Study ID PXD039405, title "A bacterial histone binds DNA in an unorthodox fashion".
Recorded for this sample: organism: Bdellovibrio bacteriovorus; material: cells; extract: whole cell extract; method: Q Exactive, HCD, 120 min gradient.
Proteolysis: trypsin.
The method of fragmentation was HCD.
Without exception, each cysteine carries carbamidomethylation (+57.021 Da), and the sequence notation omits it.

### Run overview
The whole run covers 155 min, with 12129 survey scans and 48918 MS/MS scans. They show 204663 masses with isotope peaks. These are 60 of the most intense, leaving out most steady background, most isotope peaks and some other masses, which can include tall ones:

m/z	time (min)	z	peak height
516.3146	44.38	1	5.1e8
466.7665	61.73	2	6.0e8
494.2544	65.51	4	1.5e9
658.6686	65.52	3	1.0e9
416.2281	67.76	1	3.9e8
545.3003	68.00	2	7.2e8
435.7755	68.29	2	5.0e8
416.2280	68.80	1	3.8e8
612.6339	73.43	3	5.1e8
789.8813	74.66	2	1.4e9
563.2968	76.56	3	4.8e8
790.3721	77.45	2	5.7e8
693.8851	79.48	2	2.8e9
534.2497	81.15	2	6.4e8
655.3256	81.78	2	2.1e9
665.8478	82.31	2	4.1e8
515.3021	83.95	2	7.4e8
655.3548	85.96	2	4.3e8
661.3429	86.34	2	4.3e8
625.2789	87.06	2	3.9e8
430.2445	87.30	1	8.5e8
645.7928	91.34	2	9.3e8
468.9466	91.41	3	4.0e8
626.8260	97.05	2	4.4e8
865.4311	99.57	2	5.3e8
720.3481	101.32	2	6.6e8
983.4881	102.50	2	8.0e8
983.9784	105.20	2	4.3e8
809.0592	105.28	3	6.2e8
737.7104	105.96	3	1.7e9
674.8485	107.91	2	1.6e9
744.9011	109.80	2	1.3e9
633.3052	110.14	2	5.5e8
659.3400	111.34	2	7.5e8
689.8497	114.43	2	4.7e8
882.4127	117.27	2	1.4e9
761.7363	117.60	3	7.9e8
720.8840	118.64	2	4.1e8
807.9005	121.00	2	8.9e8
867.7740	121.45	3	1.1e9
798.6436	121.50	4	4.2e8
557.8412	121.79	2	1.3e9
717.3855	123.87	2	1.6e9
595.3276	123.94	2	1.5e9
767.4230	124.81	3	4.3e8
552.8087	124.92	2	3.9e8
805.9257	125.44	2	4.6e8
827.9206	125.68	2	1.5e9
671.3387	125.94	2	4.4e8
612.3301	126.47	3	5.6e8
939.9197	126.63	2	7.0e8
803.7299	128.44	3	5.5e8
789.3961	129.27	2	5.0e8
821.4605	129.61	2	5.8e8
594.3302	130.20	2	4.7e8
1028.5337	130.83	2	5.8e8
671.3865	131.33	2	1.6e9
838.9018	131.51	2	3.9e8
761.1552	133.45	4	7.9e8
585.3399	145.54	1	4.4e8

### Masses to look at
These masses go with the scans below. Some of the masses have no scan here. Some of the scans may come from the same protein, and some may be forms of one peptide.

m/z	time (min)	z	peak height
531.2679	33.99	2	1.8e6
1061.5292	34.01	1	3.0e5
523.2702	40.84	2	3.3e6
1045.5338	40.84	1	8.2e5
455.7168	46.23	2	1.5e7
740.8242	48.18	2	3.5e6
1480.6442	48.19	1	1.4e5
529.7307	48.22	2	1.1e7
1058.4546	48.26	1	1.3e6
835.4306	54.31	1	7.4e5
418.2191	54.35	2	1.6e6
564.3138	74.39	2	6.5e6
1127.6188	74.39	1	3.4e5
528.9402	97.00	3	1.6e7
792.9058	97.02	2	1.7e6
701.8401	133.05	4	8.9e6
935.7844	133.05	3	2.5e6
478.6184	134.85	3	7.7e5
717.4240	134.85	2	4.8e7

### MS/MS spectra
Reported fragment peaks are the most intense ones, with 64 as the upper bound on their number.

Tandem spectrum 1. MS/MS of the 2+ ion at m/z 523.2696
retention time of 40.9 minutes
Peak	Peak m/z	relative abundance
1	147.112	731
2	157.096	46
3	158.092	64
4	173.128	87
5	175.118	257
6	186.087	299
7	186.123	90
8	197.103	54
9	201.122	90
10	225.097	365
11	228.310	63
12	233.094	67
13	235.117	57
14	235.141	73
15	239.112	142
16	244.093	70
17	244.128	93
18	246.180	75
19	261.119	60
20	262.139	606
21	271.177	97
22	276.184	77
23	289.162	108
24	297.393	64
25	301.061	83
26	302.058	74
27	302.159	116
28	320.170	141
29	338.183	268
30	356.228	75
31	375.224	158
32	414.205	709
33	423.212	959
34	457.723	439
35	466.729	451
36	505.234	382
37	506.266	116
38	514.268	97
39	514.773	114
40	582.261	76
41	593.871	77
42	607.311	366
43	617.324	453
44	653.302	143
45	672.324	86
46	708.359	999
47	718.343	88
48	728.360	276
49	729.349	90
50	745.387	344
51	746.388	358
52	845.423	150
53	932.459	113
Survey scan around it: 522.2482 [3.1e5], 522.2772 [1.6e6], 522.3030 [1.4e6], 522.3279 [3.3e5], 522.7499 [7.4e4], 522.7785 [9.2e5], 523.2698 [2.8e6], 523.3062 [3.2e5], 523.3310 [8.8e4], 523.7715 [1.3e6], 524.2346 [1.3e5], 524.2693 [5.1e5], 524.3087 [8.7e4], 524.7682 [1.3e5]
Peak identities: y_1 (147.112), a_2 (173.128), internal SH-CO (197.103), b_2 (201.122), internal SH (225.097), internal TM (233.094), internal HT (239.112), y_2-H2O (244.128), y_2 (262.139), b_3-H2O (320.170), b_3 (338.183), y_3 (375.224), y_7-H2O²⁺ (414.205), y_7²⁺ (423.212), y_8-H2O²⁺ (457.723), y_8²⁺ (466.729), y_4 (506.266), p-H2O²⁺ (514.268), p-H2O²⁺+i (514.773), y_5 (607.311), b_6-H2O (653.302), y_6 (708.359), y_7 (845.423), y_8 (932.459)
Call: LSHTTMIDK, probability 99%
Source protein: 5'-nucleotidase (Bd3551, Q6MHJ1)

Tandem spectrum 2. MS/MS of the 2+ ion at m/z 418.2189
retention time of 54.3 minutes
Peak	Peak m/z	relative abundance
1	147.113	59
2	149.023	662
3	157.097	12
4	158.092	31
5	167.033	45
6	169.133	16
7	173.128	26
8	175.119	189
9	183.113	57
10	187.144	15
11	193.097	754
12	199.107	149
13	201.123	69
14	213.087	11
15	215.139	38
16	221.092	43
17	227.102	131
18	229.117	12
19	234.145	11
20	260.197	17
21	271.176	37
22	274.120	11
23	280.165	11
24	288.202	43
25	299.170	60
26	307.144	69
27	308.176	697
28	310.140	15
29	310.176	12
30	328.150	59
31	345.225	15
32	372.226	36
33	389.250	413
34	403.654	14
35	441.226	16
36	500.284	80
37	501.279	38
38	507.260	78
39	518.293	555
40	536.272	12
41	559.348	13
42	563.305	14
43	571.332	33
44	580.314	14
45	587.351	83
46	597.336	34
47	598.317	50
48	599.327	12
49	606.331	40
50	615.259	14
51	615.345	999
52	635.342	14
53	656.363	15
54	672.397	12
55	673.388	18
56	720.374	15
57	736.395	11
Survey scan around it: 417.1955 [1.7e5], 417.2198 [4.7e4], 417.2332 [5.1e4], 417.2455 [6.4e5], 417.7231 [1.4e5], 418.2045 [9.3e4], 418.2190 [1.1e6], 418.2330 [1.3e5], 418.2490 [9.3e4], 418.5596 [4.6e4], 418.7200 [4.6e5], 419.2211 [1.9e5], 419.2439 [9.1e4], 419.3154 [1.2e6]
Peak identities: y_1-NH3 (158.092), y_1 (175.119), internal TL-CO (187.144), a_2 (193.097), internal PE-CO (199.107), internal TL (215.139), b_2 (221.092), internal PE (227.102), y_2-NH3 (271.176), y_2 (288.202), y_5-H2O²⁺ (299.170), y_5²⁺ (308.176), internal PET-H2O (310.140), internal PET (328.150), y_3-NH3 (372.226), y_3 (389.250), y_4-H2O (500.284), y_4 (518.293), y_5-H2O (597.336), y_5-NH3 (598.317), y_5 (615.345)
Call: GYPETLR, probability 99%
Source protein: 5'-nucleotidase (Bd3551, Q6MHJ1)

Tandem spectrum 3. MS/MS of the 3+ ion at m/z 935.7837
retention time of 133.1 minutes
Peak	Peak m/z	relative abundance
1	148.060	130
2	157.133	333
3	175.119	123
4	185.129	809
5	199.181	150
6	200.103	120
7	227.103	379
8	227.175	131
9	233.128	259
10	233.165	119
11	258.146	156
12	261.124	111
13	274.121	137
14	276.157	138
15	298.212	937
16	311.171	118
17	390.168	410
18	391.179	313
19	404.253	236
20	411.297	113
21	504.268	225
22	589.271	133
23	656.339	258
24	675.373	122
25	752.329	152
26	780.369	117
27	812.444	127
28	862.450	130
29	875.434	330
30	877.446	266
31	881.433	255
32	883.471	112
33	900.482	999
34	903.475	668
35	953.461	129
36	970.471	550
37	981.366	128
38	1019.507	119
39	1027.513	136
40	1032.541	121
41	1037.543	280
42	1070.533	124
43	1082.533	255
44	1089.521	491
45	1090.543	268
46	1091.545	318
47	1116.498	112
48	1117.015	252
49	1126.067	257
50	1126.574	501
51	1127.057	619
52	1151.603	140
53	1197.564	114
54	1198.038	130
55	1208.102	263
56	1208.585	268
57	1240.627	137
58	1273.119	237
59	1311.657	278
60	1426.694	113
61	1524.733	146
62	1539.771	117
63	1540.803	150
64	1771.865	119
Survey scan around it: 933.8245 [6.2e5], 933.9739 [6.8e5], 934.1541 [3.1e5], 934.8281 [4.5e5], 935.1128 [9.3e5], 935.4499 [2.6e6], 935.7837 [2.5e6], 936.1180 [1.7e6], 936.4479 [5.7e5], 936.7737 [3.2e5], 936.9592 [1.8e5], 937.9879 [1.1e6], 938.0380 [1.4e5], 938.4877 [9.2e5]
Peak identities: a_2 (233.128), internal GSL (258.146), b_2 (261.124), b_3 (390.168), y_4 (404.253), y_12²⁺ (656.339), y_6 (675.373), b_6 (752.329), y_7 (812.444), y_16²⁺ (877.446), y_8 (883.471), y_18²⁺ (970.471), y_20-NH3²⁺ (1082.533), y_21²⁺ (1126.574), y_22²⁺ (1208.102), y_11 (1240.627), y_12 (1311.657), y_13 (1426.694), y_14 (1539.771)
Call: YPEYAQIADDVLDALDEAHRDGSLK with an M+1 precursor, probability 90%; else YPEYAQ[+0.9840]IADDVLDALDEAHRDGSLK, probability 5%
Deamidation and a 13C precursor both add about 1 Da.
Source protein: 5'-nucleotidase (Bd3551, Q6MHJ1)

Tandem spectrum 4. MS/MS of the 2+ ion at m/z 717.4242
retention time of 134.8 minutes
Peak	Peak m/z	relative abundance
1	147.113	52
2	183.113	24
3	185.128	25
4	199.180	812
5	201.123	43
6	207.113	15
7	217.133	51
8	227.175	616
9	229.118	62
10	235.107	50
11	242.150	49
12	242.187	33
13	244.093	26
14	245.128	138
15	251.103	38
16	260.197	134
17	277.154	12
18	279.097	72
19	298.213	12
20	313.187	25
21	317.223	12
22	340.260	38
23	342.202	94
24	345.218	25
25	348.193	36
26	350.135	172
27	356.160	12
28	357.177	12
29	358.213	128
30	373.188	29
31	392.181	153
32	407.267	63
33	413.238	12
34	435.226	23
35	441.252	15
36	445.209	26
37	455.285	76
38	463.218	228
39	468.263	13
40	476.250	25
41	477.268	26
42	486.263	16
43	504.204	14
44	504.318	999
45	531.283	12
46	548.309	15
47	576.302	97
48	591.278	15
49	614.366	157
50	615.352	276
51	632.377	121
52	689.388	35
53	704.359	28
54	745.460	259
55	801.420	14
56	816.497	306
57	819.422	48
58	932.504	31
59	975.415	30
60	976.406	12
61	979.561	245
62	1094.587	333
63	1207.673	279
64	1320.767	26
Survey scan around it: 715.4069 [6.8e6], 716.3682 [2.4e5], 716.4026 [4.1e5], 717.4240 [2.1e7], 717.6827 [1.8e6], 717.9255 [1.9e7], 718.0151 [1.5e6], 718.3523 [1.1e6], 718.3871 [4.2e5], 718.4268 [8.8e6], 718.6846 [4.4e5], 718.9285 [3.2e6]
Peak identities: y_1 (147.113), internal AI (185.128), a_2 (199.180), internal LD-CO (201.123), internal YA-CO (207.113), internal PF-CO (217.133), b_2 (227.175), internal LD (229.118), internal YA (235.107), internal IQ (242.150), y_2-H2O (242.187), internal PF (245.128), internal DY-CO (251.103), y_2 (260.197), internal DY (279.097), internal AIQ (313.187), b_3 (340.260), internal LLD (342.202), internal YAI (348.193), internal DYA (350.135), internal PFL (358.213), internal QPF (373.188), internal LDY (392.181), y_3 (407.267), b_4 (455.285), internal LDYA (463.218), internal YAIQ (476.250), y_4 (504.318), y_5-NH3 (615.352), y_5 (632.377), b_6 (689.388), y_6 (745.460), y_7 (816.497), y_8 (979.561), y_9 (1094.587), y_10 (1207.673), y_11 (1320.767)
Call: LLLDYAIQPFLK, probability 99%
Source protein: 5'-nucleotidase (Bd3551, Q6MHJ1)
Probable second peptide in the scan: AGDVEM[+15.9949]LQDMILSATNEAVK (3+, m/z 717.68): b_3 (244.093), y_8 (819.422), y_9 (932.504), b_9 (975.415)

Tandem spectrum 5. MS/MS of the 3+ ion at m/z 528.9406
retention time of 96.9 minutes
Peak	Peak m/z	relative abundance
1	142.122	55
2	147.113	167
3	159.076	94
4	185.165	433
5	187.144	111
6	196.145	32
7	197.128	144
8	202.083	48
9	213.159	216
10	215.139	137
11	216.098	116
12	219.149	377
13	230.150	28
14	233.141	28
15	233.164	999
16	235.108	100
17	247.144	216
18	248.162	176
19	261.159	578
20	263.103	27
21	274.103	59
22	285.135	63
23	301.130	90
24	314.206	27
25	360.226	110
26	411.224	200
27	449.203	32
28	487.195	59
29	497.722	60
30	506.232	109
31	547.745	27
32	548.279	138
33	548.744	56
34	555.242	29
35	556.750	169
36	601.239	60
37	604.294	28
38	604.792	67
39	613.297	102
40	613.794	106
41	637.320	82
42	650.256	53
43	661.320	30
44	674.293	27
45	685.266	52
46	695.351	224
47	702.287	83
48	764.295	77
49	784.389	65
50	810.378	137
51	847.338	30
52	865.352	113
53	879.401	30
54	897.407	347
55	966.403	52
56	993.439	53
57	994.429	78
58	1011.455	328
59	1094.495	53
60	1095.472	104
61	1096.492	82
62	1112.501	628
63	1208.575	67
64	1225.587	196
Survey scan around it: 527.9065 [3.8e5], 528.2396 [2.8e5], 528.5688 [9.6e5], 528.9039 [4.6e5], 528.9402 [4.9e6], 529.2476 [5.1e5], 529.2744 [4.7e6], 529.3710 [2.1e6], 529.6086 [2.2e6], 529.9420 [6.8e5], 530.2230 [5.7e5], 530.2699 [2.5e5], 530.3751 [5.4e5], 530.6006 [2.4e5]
Peak identities: y_1 (147.113), internal VL-CO (185.165), internal LT-CO (187.144), internal LT-H2O (197.128), internal NS (202.083), internal VL (213.159), internal LT (215.139), internal TN (216.098), internal FV-CO (219.149), y_2-H2O (230.150), a_2 (233.164), internal DF-CO (235.108), internal FV (247.144), y_2 (248.162), b_2 (261.159), internal DF (263.103), internal FH (285.135), internal HY (301.130), internal VLT (314.206), b_3 (360.226), y_3 (411.224), y_7²⁺ (449.203), internal SDFH (487.195), y_8-NH3²⁺ (497.722), y_8²⁺ (506.232), y_9-H2O²⁺ (547.745), y_4 (548.279), y_9²⁺ (556.750), y_10-H2O²⁺ (604.294), y_10²⁺ (613.297), y_10²⁺+i (613.794), y_5 (695.351), y_6 (810.378), y_7-H2O (879.401), y_7 (897.407), y_8-H2O (993.439), y_8-NH3 (994.429), y_8 (1011.455), y_9-H2O (1094.495), y_9-NH3 (1095.472), y_9 (1112.501), y_10 (1225.587)
Call: IFVLTNSDFHYTK, probability 99%
Source protein: 5'-nucleotidase (Bd3551, Q6MHJ1)

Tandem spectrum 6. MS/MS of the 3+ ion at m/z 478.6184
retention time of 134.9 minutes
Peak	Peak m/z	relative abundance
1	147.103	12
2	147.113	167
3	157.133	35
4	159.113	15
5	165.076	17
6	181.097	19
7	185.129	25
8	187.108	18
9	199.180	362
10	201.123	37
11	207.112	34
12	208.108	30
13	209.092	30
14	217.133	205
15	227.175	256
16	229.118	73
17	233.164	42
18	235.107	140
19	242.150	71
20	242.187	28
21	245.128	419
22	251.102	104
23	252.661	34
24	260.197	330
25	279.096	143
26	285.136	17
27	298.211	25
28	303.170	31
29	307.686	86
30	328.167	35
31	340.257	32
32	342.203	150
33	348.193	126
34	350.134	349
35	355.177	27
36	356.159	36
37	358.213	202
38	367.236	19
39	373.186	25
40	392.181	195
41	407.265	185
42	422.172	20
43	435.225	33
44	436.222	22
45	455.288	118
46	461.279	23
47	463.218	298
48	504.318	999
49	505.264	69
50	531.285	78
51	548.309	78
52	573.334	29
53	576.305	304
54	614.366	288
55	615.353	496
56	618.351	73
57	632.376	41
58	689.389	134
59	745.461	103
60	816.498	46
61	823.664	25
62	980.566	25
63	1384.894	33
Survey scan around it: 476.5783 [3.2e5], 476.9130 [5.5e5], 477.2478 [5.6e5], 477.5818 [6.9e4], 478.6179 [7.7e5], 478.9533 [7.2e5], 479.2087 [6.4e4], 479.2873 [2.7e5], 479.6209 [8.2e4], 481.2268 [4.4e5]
The same neutral mass as scan 4, at another charge and at about the same time. The peaks in common include scan 4's b_6, y_1, y_2, y_3, y_4, y_5, y_6 and y_7.
Peak identities: y_1 (147.113), internal AI-CO (157.133), internal AI (185.129), a_2 (199.180), internal LD-CO (201.123), internal YA-CO (207.112), internal PF-CO (217.133), b_2 (227.175), internal LD (229.118), internal YA (235.107), internal IQ (242.150), y_2-H2O (242.187), internal PF (245.128), internal DY-CO (251.102), y_4²⁺ (252.661), y_2 (260.197), internal DY (279.096), b_3 (340.257), internal LLD (342.203), internal YAI (348.193), internal DYA (350.134), internal PFL (358.213), internal QPF (373.186), internal LDY (392.181), y_3 (407.265), b_4 (455.288), internal LDYA (463.218), y_4 (504.318), internal LLDY (505.264), y_5-NH3 (615.353), b_5 (618.351), y_5 (632.376), b_6 (689.389), y_6 (745.461), y_7 (816.498)
Call: LLLDYAIQPFLK, probability 99%
Source protein: 5'-nucleotidase (Bd3551, Q6MHJ1)

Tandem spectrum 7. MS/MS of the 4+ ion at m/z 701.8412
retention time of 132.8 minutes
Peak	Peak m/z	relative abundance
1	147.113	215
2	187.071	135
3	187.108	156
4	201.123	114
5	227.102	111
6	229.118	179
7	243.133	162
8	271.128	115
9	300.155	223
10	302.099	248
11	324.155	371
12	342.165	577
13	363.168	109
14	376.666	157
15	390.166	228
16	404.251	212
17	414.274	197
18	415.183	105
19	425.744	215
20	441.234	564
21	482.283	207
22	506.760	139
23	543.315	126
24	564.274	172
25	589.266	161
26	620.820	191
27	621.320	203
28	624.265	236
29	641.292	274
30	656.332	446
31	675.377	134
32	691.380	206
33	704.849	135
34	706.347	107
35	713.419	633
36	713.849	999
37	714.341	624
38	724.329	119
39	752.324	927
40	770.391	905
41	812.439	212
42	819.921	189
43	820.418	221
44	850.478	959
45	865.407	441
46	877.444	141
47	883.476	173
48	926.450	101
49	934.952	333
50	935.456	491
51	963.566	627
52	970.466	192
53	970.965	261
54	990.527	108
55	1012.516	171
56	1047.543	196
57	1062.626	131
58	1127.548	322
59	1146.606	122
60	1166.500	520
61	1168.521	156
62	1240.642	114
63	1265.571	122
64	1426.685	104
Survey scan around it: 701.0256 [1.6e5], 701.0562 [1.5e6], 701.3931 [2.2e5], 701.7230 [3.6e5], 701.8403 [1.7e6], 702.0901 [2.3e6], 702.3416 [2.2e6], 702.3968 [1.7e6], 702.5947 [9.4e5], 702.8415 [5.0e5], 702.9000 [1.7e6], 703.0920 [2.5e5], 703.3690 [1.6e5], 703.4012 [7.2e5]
Peak identities: y_1 (147.113), internal AD (187.071), internal SL (201.123), internal PE (227.102), internal LD (229.118), internal IAD (300.155), internal ADD (302.099), internal YAQ (363.168), b_3 (390.166), y_4 (404.251), internal IADD (415.183), y_9²⁺ (506.760), y_10²⁺ (564.274), y_11²⁺ (620.820), y_11²⁺+i (621.320), b_5 (624.265), y_12²⁺ (656.332), y_6 (675.377), y_13-H2O²⁺ (704.849), y_13²⁺ (713.849), a_6 (724.329), b_6 (752.324), y_14²⁺ (770.391), y_7 (812.439), y_15²⁺ (819.921), y_15²⁺+i (820.418), b_7 (865.407), y_16²⁺ (877.444), y_8 (883.476), y_17-NH3²⁺ (926.450), y_17²⁺ (934.952), y_17²⁺+i (935.456), y_18²⁺ (970.466), y_18²⁺+i (970.965), y_9 (1012.516), y_10 (1127.548), b_10 (1166.500), y_11 (1240.642), b_11 (1265.571), y_13 (1426.685)
Call: YPEYAQIADDVLDALDEAHRDGSLK, probability 95%
Source protein: 5'-nucleotidase (Bd3551, Q6MHJ1)

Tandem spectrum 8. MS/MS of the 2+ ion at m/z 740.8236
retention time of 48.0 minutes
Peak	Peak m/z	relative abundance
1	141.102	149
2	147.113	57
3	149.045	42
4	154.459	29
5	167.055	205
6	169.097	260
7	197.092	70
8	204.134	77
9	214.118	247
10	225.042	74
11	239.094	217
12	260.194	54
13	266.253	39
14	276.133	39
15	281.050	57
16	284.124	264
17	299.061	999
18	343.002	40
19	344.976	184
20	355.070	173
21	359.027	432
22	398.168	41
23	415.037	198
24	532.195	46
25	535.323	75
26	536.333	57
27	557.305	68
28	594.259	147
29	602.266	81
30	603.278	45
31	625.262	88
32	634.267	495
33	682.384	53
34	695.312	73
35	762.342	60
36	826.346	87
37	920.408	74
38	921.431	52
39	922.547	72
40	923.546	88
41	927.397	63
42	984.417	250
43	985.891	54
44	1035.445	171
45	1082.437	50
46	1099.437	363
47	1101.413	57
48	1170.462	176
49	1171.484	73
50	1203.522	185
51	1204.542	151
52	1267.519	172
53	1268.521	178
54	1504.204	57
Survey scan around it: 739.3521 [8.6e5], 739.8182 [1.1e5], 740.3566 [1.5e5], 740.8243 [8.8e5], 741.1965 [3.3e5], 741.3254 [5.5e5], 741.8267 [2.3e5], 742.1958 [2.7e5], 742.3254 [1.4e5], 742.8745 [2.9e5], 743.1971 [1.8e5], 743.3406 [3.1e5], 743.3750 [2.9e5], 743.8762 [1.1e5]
Peak identities: y_1 (147.113), b_2-NH3 (197.092), y_2 (204.134), b_2 (214.118), internal PAD (284.124), internal NPAD (398.168), y_5 (594.259), y_12-CH4SO²⁺ (602.266), y_12-H2O²⁺ (625.262), y_12²⁺ (634.267), y_6 (695.312), y_7-CH4SO (762.342), y_7 (826.346), y_9-CH4SO (920.408), y_8 (927.397), y_9 (984.417), y_10-CH4SO (1035.445), y_10 (1099.437), y_11 (1170.462), y_12-CH4SO (1203.522), y_12 (1267.519), y_12+i (1268.521)
Call: VNPADGTMTNM[+15.9949]EGK, probability 98%
Source protein: 5'-nucleotidase (Bd3551, Q6MHJ1)

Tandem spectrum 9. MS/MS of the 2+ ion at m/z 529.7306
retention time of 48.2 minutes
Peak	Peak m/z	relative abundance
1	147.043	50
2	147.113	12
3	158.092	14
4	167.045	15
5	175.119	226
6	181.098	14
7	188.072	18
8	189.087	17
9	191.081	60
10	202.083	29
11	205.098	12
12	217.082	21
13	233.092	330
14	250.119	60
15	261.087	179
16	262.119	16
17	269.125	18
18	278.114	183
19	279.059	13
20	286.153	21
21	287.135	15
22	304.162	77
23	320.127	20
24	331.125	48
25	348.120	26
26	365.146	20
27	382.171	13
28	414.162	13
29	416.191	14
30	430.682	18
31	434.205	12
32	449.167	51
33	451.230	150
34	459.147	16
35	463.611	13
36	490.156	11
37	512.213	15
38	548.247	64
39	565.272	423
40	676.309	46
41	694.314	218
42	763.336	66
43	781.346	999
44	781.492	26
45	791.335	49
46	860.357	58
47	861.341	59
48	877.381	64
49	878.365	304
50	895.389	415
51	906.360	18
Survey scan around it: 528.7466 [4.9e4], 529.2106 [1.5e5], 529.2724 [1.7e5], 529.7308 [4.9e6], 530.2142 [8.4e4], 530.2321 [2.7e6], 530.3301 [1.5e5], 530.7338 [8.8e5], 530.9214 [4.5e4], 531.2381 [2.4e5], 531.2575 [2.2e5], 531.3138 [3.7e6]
Peak identities: y_1-NH3 (158.092), y_1 (175.119), internal SE-CO (189.087), internal NS (202.083), internal SE (217.082), a_2 (250.119), b_2-NH3 (261.087), internal NF (262.119), b_2 (278.114), y_2-H2O (286.153), y_2-NH3 (287.135), y_2 (304.162), internal NSE (331.125), b_3-NH3 (348.120), b_3 (365.146), y_6-H2O²⁺ (382.171), y_3-NH3 (434.205), y_3 (451.230), y_4-NH3 (548.247), y_4 (565.272), y_5-H2O (676.309), y_5 (694.314), y_6-H2O (763.336), y_6 (781.346), y_7-H2O (877.381), y_7-NH3 (878.365), y_7 (895.389)
Call: YNSENFER, probability 99%
Source protein: 5'-nucleotidase (Bd3551, Q6MHJ1)

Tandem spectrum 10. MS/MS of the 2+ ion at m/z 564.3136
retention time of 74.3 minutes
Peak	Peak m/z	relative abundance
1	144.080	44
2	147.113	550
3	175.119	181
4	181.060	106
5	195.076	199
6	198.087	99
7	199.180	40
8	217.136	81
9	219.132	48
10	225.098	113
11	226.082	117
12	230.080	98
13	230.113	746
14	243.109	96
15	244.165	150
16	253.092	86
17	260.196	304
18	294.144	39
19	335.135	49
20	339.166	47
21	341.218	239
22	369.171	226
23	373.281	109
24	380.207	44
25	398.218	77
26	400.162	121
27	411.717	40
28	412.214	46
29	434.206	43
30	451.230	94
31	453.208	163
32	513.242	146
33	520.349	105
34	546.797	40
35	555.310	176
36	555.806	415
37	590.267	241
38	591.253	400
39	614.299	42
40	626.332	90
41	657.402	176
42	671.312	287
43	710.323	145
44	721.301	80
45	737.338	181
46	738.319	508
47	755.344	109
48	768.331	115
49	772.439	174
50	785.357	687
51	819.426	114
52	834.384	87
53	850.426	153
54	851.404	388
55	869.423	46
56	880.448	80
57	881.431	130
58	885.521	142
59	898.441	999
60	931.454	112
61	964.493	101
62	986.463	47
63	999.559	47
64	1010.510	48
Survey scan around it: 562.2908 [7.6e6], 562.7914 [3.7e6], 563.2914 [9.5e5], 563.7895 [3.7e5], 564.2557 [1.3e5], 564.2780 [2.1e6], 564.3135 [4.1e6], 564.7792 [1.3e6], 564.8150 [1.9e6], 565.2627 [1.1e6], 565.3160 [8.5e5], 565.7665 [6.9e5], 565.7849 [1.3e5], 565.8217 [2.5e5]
Peak identities: y_1 (147.113), b_2-H2O (225.098), b_2-NH3 (226.082), b_2 (243.109), internal DH (253.092), y_2 (260.196), b_3-NH3 (339.166), b_6-H2O²⁺ (369.171), y_3 (373.281), internal HFI (398.218), internal DHF (400.162), b_4-H2O (453.208), internal LDHF (513.242), y_4 (520.349), p-H2O²⁺ (555.310), p-NH3²⁺ (555.806), b_5-H2O (590.267), b_5-NH3 (591.253), y_5 (657.402), b_6-H2O (737.338), b_6-NH3 (738.319), b_6 (755.344), y_6 (772.439), b_7-H2O (850.426), b_7-NH3 (851.404), y_7 (885.521), b_8-NH3 (964.493), y_8 (999.559)
Call: QNLDHFIIK, probability 99%
Source protein: 5'-nucleotidase (Bd3551, Q6MHJ1)
Probable second peptide in the scan: TQINGYFER (2+, m/z 564.28): y_1 (175.119), b_2 (230.113), y_3 (451.230), y_5 (671.312), y_6 (785.357), y_7 (898.441)

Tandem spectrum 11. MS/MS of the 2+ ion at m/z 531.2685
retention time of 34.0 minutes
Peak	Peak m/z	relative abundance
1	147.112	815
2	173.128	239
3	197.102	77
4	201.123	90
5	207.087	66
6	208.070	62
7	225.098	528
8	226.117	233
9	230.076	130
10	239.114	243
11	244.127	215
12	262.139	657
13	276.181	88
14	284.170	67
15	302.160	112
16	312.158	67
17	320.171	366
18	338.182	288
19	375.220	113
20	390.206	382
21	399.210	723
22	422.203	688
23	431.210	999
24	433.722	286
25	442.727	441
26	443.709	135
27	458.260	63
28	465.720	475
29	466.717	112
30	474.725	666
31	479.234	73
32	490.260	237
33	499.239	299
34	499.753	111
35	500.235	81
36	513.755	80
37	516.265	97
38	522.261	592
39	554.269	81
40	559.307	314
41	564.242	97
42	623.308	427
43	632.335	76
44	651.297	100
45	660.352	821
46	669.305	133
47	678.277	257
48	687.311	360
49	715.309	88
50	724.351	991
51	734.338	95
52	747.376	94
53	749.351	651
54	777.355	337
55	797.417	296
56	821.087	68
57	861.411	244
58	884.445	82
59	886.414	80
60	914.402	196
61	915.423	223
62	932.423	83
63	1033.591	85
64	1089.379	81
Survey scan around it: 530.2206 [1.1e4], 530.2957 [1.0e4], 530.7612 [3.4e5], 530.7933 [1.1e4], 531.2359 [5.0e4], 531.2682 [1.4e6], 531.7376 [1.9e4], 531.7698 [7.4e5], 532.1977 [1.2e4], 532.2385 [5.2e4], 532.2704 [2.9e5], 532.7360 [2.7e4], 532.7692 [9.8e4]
Compared with scan 1, this peptide measures about 16.00 Da heavier. Shared peaks include scan 1's b_2, b_3, y_1, y_2 and y_3. Moved by the same mass, divided by the ion's charge: scan 1's y_4 to 522.261, y_5 to 623.308, y_6 to 724.351, y_7 to 861.411, y_7²⁺ to 431.210.
Peak identities: y_1 (147.112), a_2 (173.128), internal SH-CO (197.102), b_2 (201.123), internal SH-H2O (207.087), internal SH (225.098), internal HT (239.114), y_2-H2O (244.127), y_2 (262.139), y_5²⁺ (312.158), b_3-H2O (320.171), b_3 (338.182), y_3 (375.220), y_7-CH4SO²⁺ (399.210), y_7-H2O²⁺ (422.203), y_7²⁺ (431.210), y_8-CH4SO²⁺ (442.727), y_4-CH4SO (458.260), y_8-H2O²⁺ (465.720), y_8²⁺ (474.725), y_4 (522.261), y_5-CH4SO (559.307), y_5 (623.308), y_6-CH4SO (660.352), b_6-H2O (669.305), b_6 (687.311), y_6 (724.351), y_7-CH4SO (797.417), y_7 (861.411), y_8-CH4SO (884.445), b_8 (915.423)
Call: LSHTTM[+15.9949]IDK, probability 99%
Source protein: 5'-nucleotidase (Bd3551, Q6MHJ1)

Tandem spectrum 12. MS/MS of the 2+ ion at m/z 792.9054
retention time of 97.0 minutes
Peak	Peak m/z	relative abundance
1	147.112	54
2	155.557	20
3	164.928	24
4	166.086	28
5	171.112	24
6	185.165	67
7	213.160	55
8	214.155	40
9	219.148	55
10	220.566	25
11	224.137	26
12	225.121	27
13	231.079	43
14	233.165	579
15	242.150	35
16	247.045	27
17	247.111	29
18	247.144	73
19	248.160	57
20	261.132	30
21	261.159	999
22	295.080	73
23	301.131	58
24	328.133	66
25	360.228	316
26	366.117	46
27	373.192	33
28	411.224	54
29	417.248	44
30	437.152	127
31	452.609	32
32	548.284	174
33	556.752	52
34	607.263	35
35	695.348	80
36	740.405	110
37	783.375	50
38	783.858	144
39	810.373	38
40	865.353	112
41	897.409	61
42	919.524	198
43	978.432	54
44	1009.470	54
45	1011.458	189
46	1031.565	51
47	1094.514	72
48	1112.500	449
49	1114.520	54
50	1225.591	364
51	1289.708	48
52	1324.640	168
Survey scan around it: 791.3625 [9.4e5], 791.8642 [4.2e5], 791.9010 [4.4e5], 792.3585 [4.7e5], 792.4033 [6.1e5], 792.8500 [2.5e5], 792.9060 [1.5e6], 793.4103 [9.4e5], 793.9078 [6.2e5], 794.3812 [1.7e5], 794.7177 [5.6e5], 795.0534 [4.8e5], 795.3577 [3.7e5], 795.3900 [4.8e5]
The same neutral mass as scan 5, at another charge and at about the same time. Shared peaks include that scan's y_4, y_5, y_6, y_7, y_8, y_9, y_9²⁺ and y_10.
Peak identities: y_1 (147.112), internal VL-CO (185.165), internal VL (213.160), internal FV-CO (219.148), a_2 (233.165), internal FV (247.144), y_2 (248.160), b_2 (261.159), internal HY (301.131), b_3 (360.228), y_3 (411.224), y_4 (548.284), y_9²⁺ (556.752), y_5 (695.348), y_6 (810.373), y_7 (897.409), y_8 (1011.458), y_9 (1112.500), y_10 (1225.591), y_11 (1324.640)
Call: IFVLTNSDFHYTK, probability 99%
Source protein: 5'-nucleotidase (Bd3551, Q6MHJ1)

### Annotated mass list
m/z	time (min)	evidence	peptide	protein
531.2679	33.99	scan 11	LSHTTM[+15.9949]IDK	5'-nucleotidase (Q6MHJ1)
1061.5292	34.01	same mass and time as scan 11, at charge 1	LSHTTM[+15.9949]IDK	5'-nucleotidase (Q6MHJ1)
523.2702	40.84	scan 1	LSHTTMIDK	5'-nucleotidase (Q6MHJ1)
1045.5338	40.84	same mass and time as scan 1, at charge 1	LSHTTMIDK	5'-nucleotidase (Q6MHJ1)
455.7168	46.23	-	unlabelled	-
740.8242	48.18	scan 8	VNPADGTMTNM[+15.9949]EGK	5'-nucleotidase (Q6MHJ1)
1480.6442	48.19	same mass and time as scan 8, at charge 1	VNPADGTMTNM[+15.9949]EGK	5'-nucleotidase (Q6MHJ1)
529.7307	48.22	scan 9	YNSENFER	5'-nucleotidase (Q6MHJ1)
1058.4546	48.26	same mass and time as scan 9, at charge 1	YNSENFER	5'-nucleotidase (Q6MHJ1)
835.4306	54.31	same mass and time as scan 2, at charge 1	GYPETLR	5'-nucleotidase (Q6MHJ1)
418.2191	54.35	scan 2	GYPETLR	5'-nucleotidase (Q6MHJ1)
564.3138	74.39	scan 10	QNLDHFIIK	5'-nucleotidase (Q6MHJ1)
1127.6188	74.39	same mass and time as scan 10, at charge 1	QNLDHFIIK	5'-nucleotidase (Q6MHJ1)
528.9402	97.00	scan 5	IFVLTNSDFHYTK	5'-nucleotidase (Q6MHJ1)
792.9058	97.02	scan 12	IFVLTNSDFHYTK	5'-nucleotidase (Q6MHJ1)
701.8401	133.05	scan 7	YPEYAQIADDVLDALDEAHRDGSLK	5'-nucleotidase (Q6MHJ1)
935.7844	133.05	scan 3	YPEYAQIADDVLDALDEAHRDGSLK with an M+1 precursor	5'-nucleotidase (Q6MHJ1)
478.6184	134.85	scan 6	LLLDYAIQPFLK	5'-nucleotidase (Q6MHJ1)
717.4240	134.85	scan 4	LLLDYAIQPFLK	5'-nucleotidase (Q6MHJ1)

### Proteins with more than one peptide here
- Scans 1, 2, 3, 4, 5, 6, 7, 8, 9, 10, 11 and 12: 8 peptides of 5'-nucleotidase (Bd3551, Q6MHJ1). These scans cover residues 30-46, 51-57, 149-173, 178-186, 204-228 and 259-272 of its 457 residues.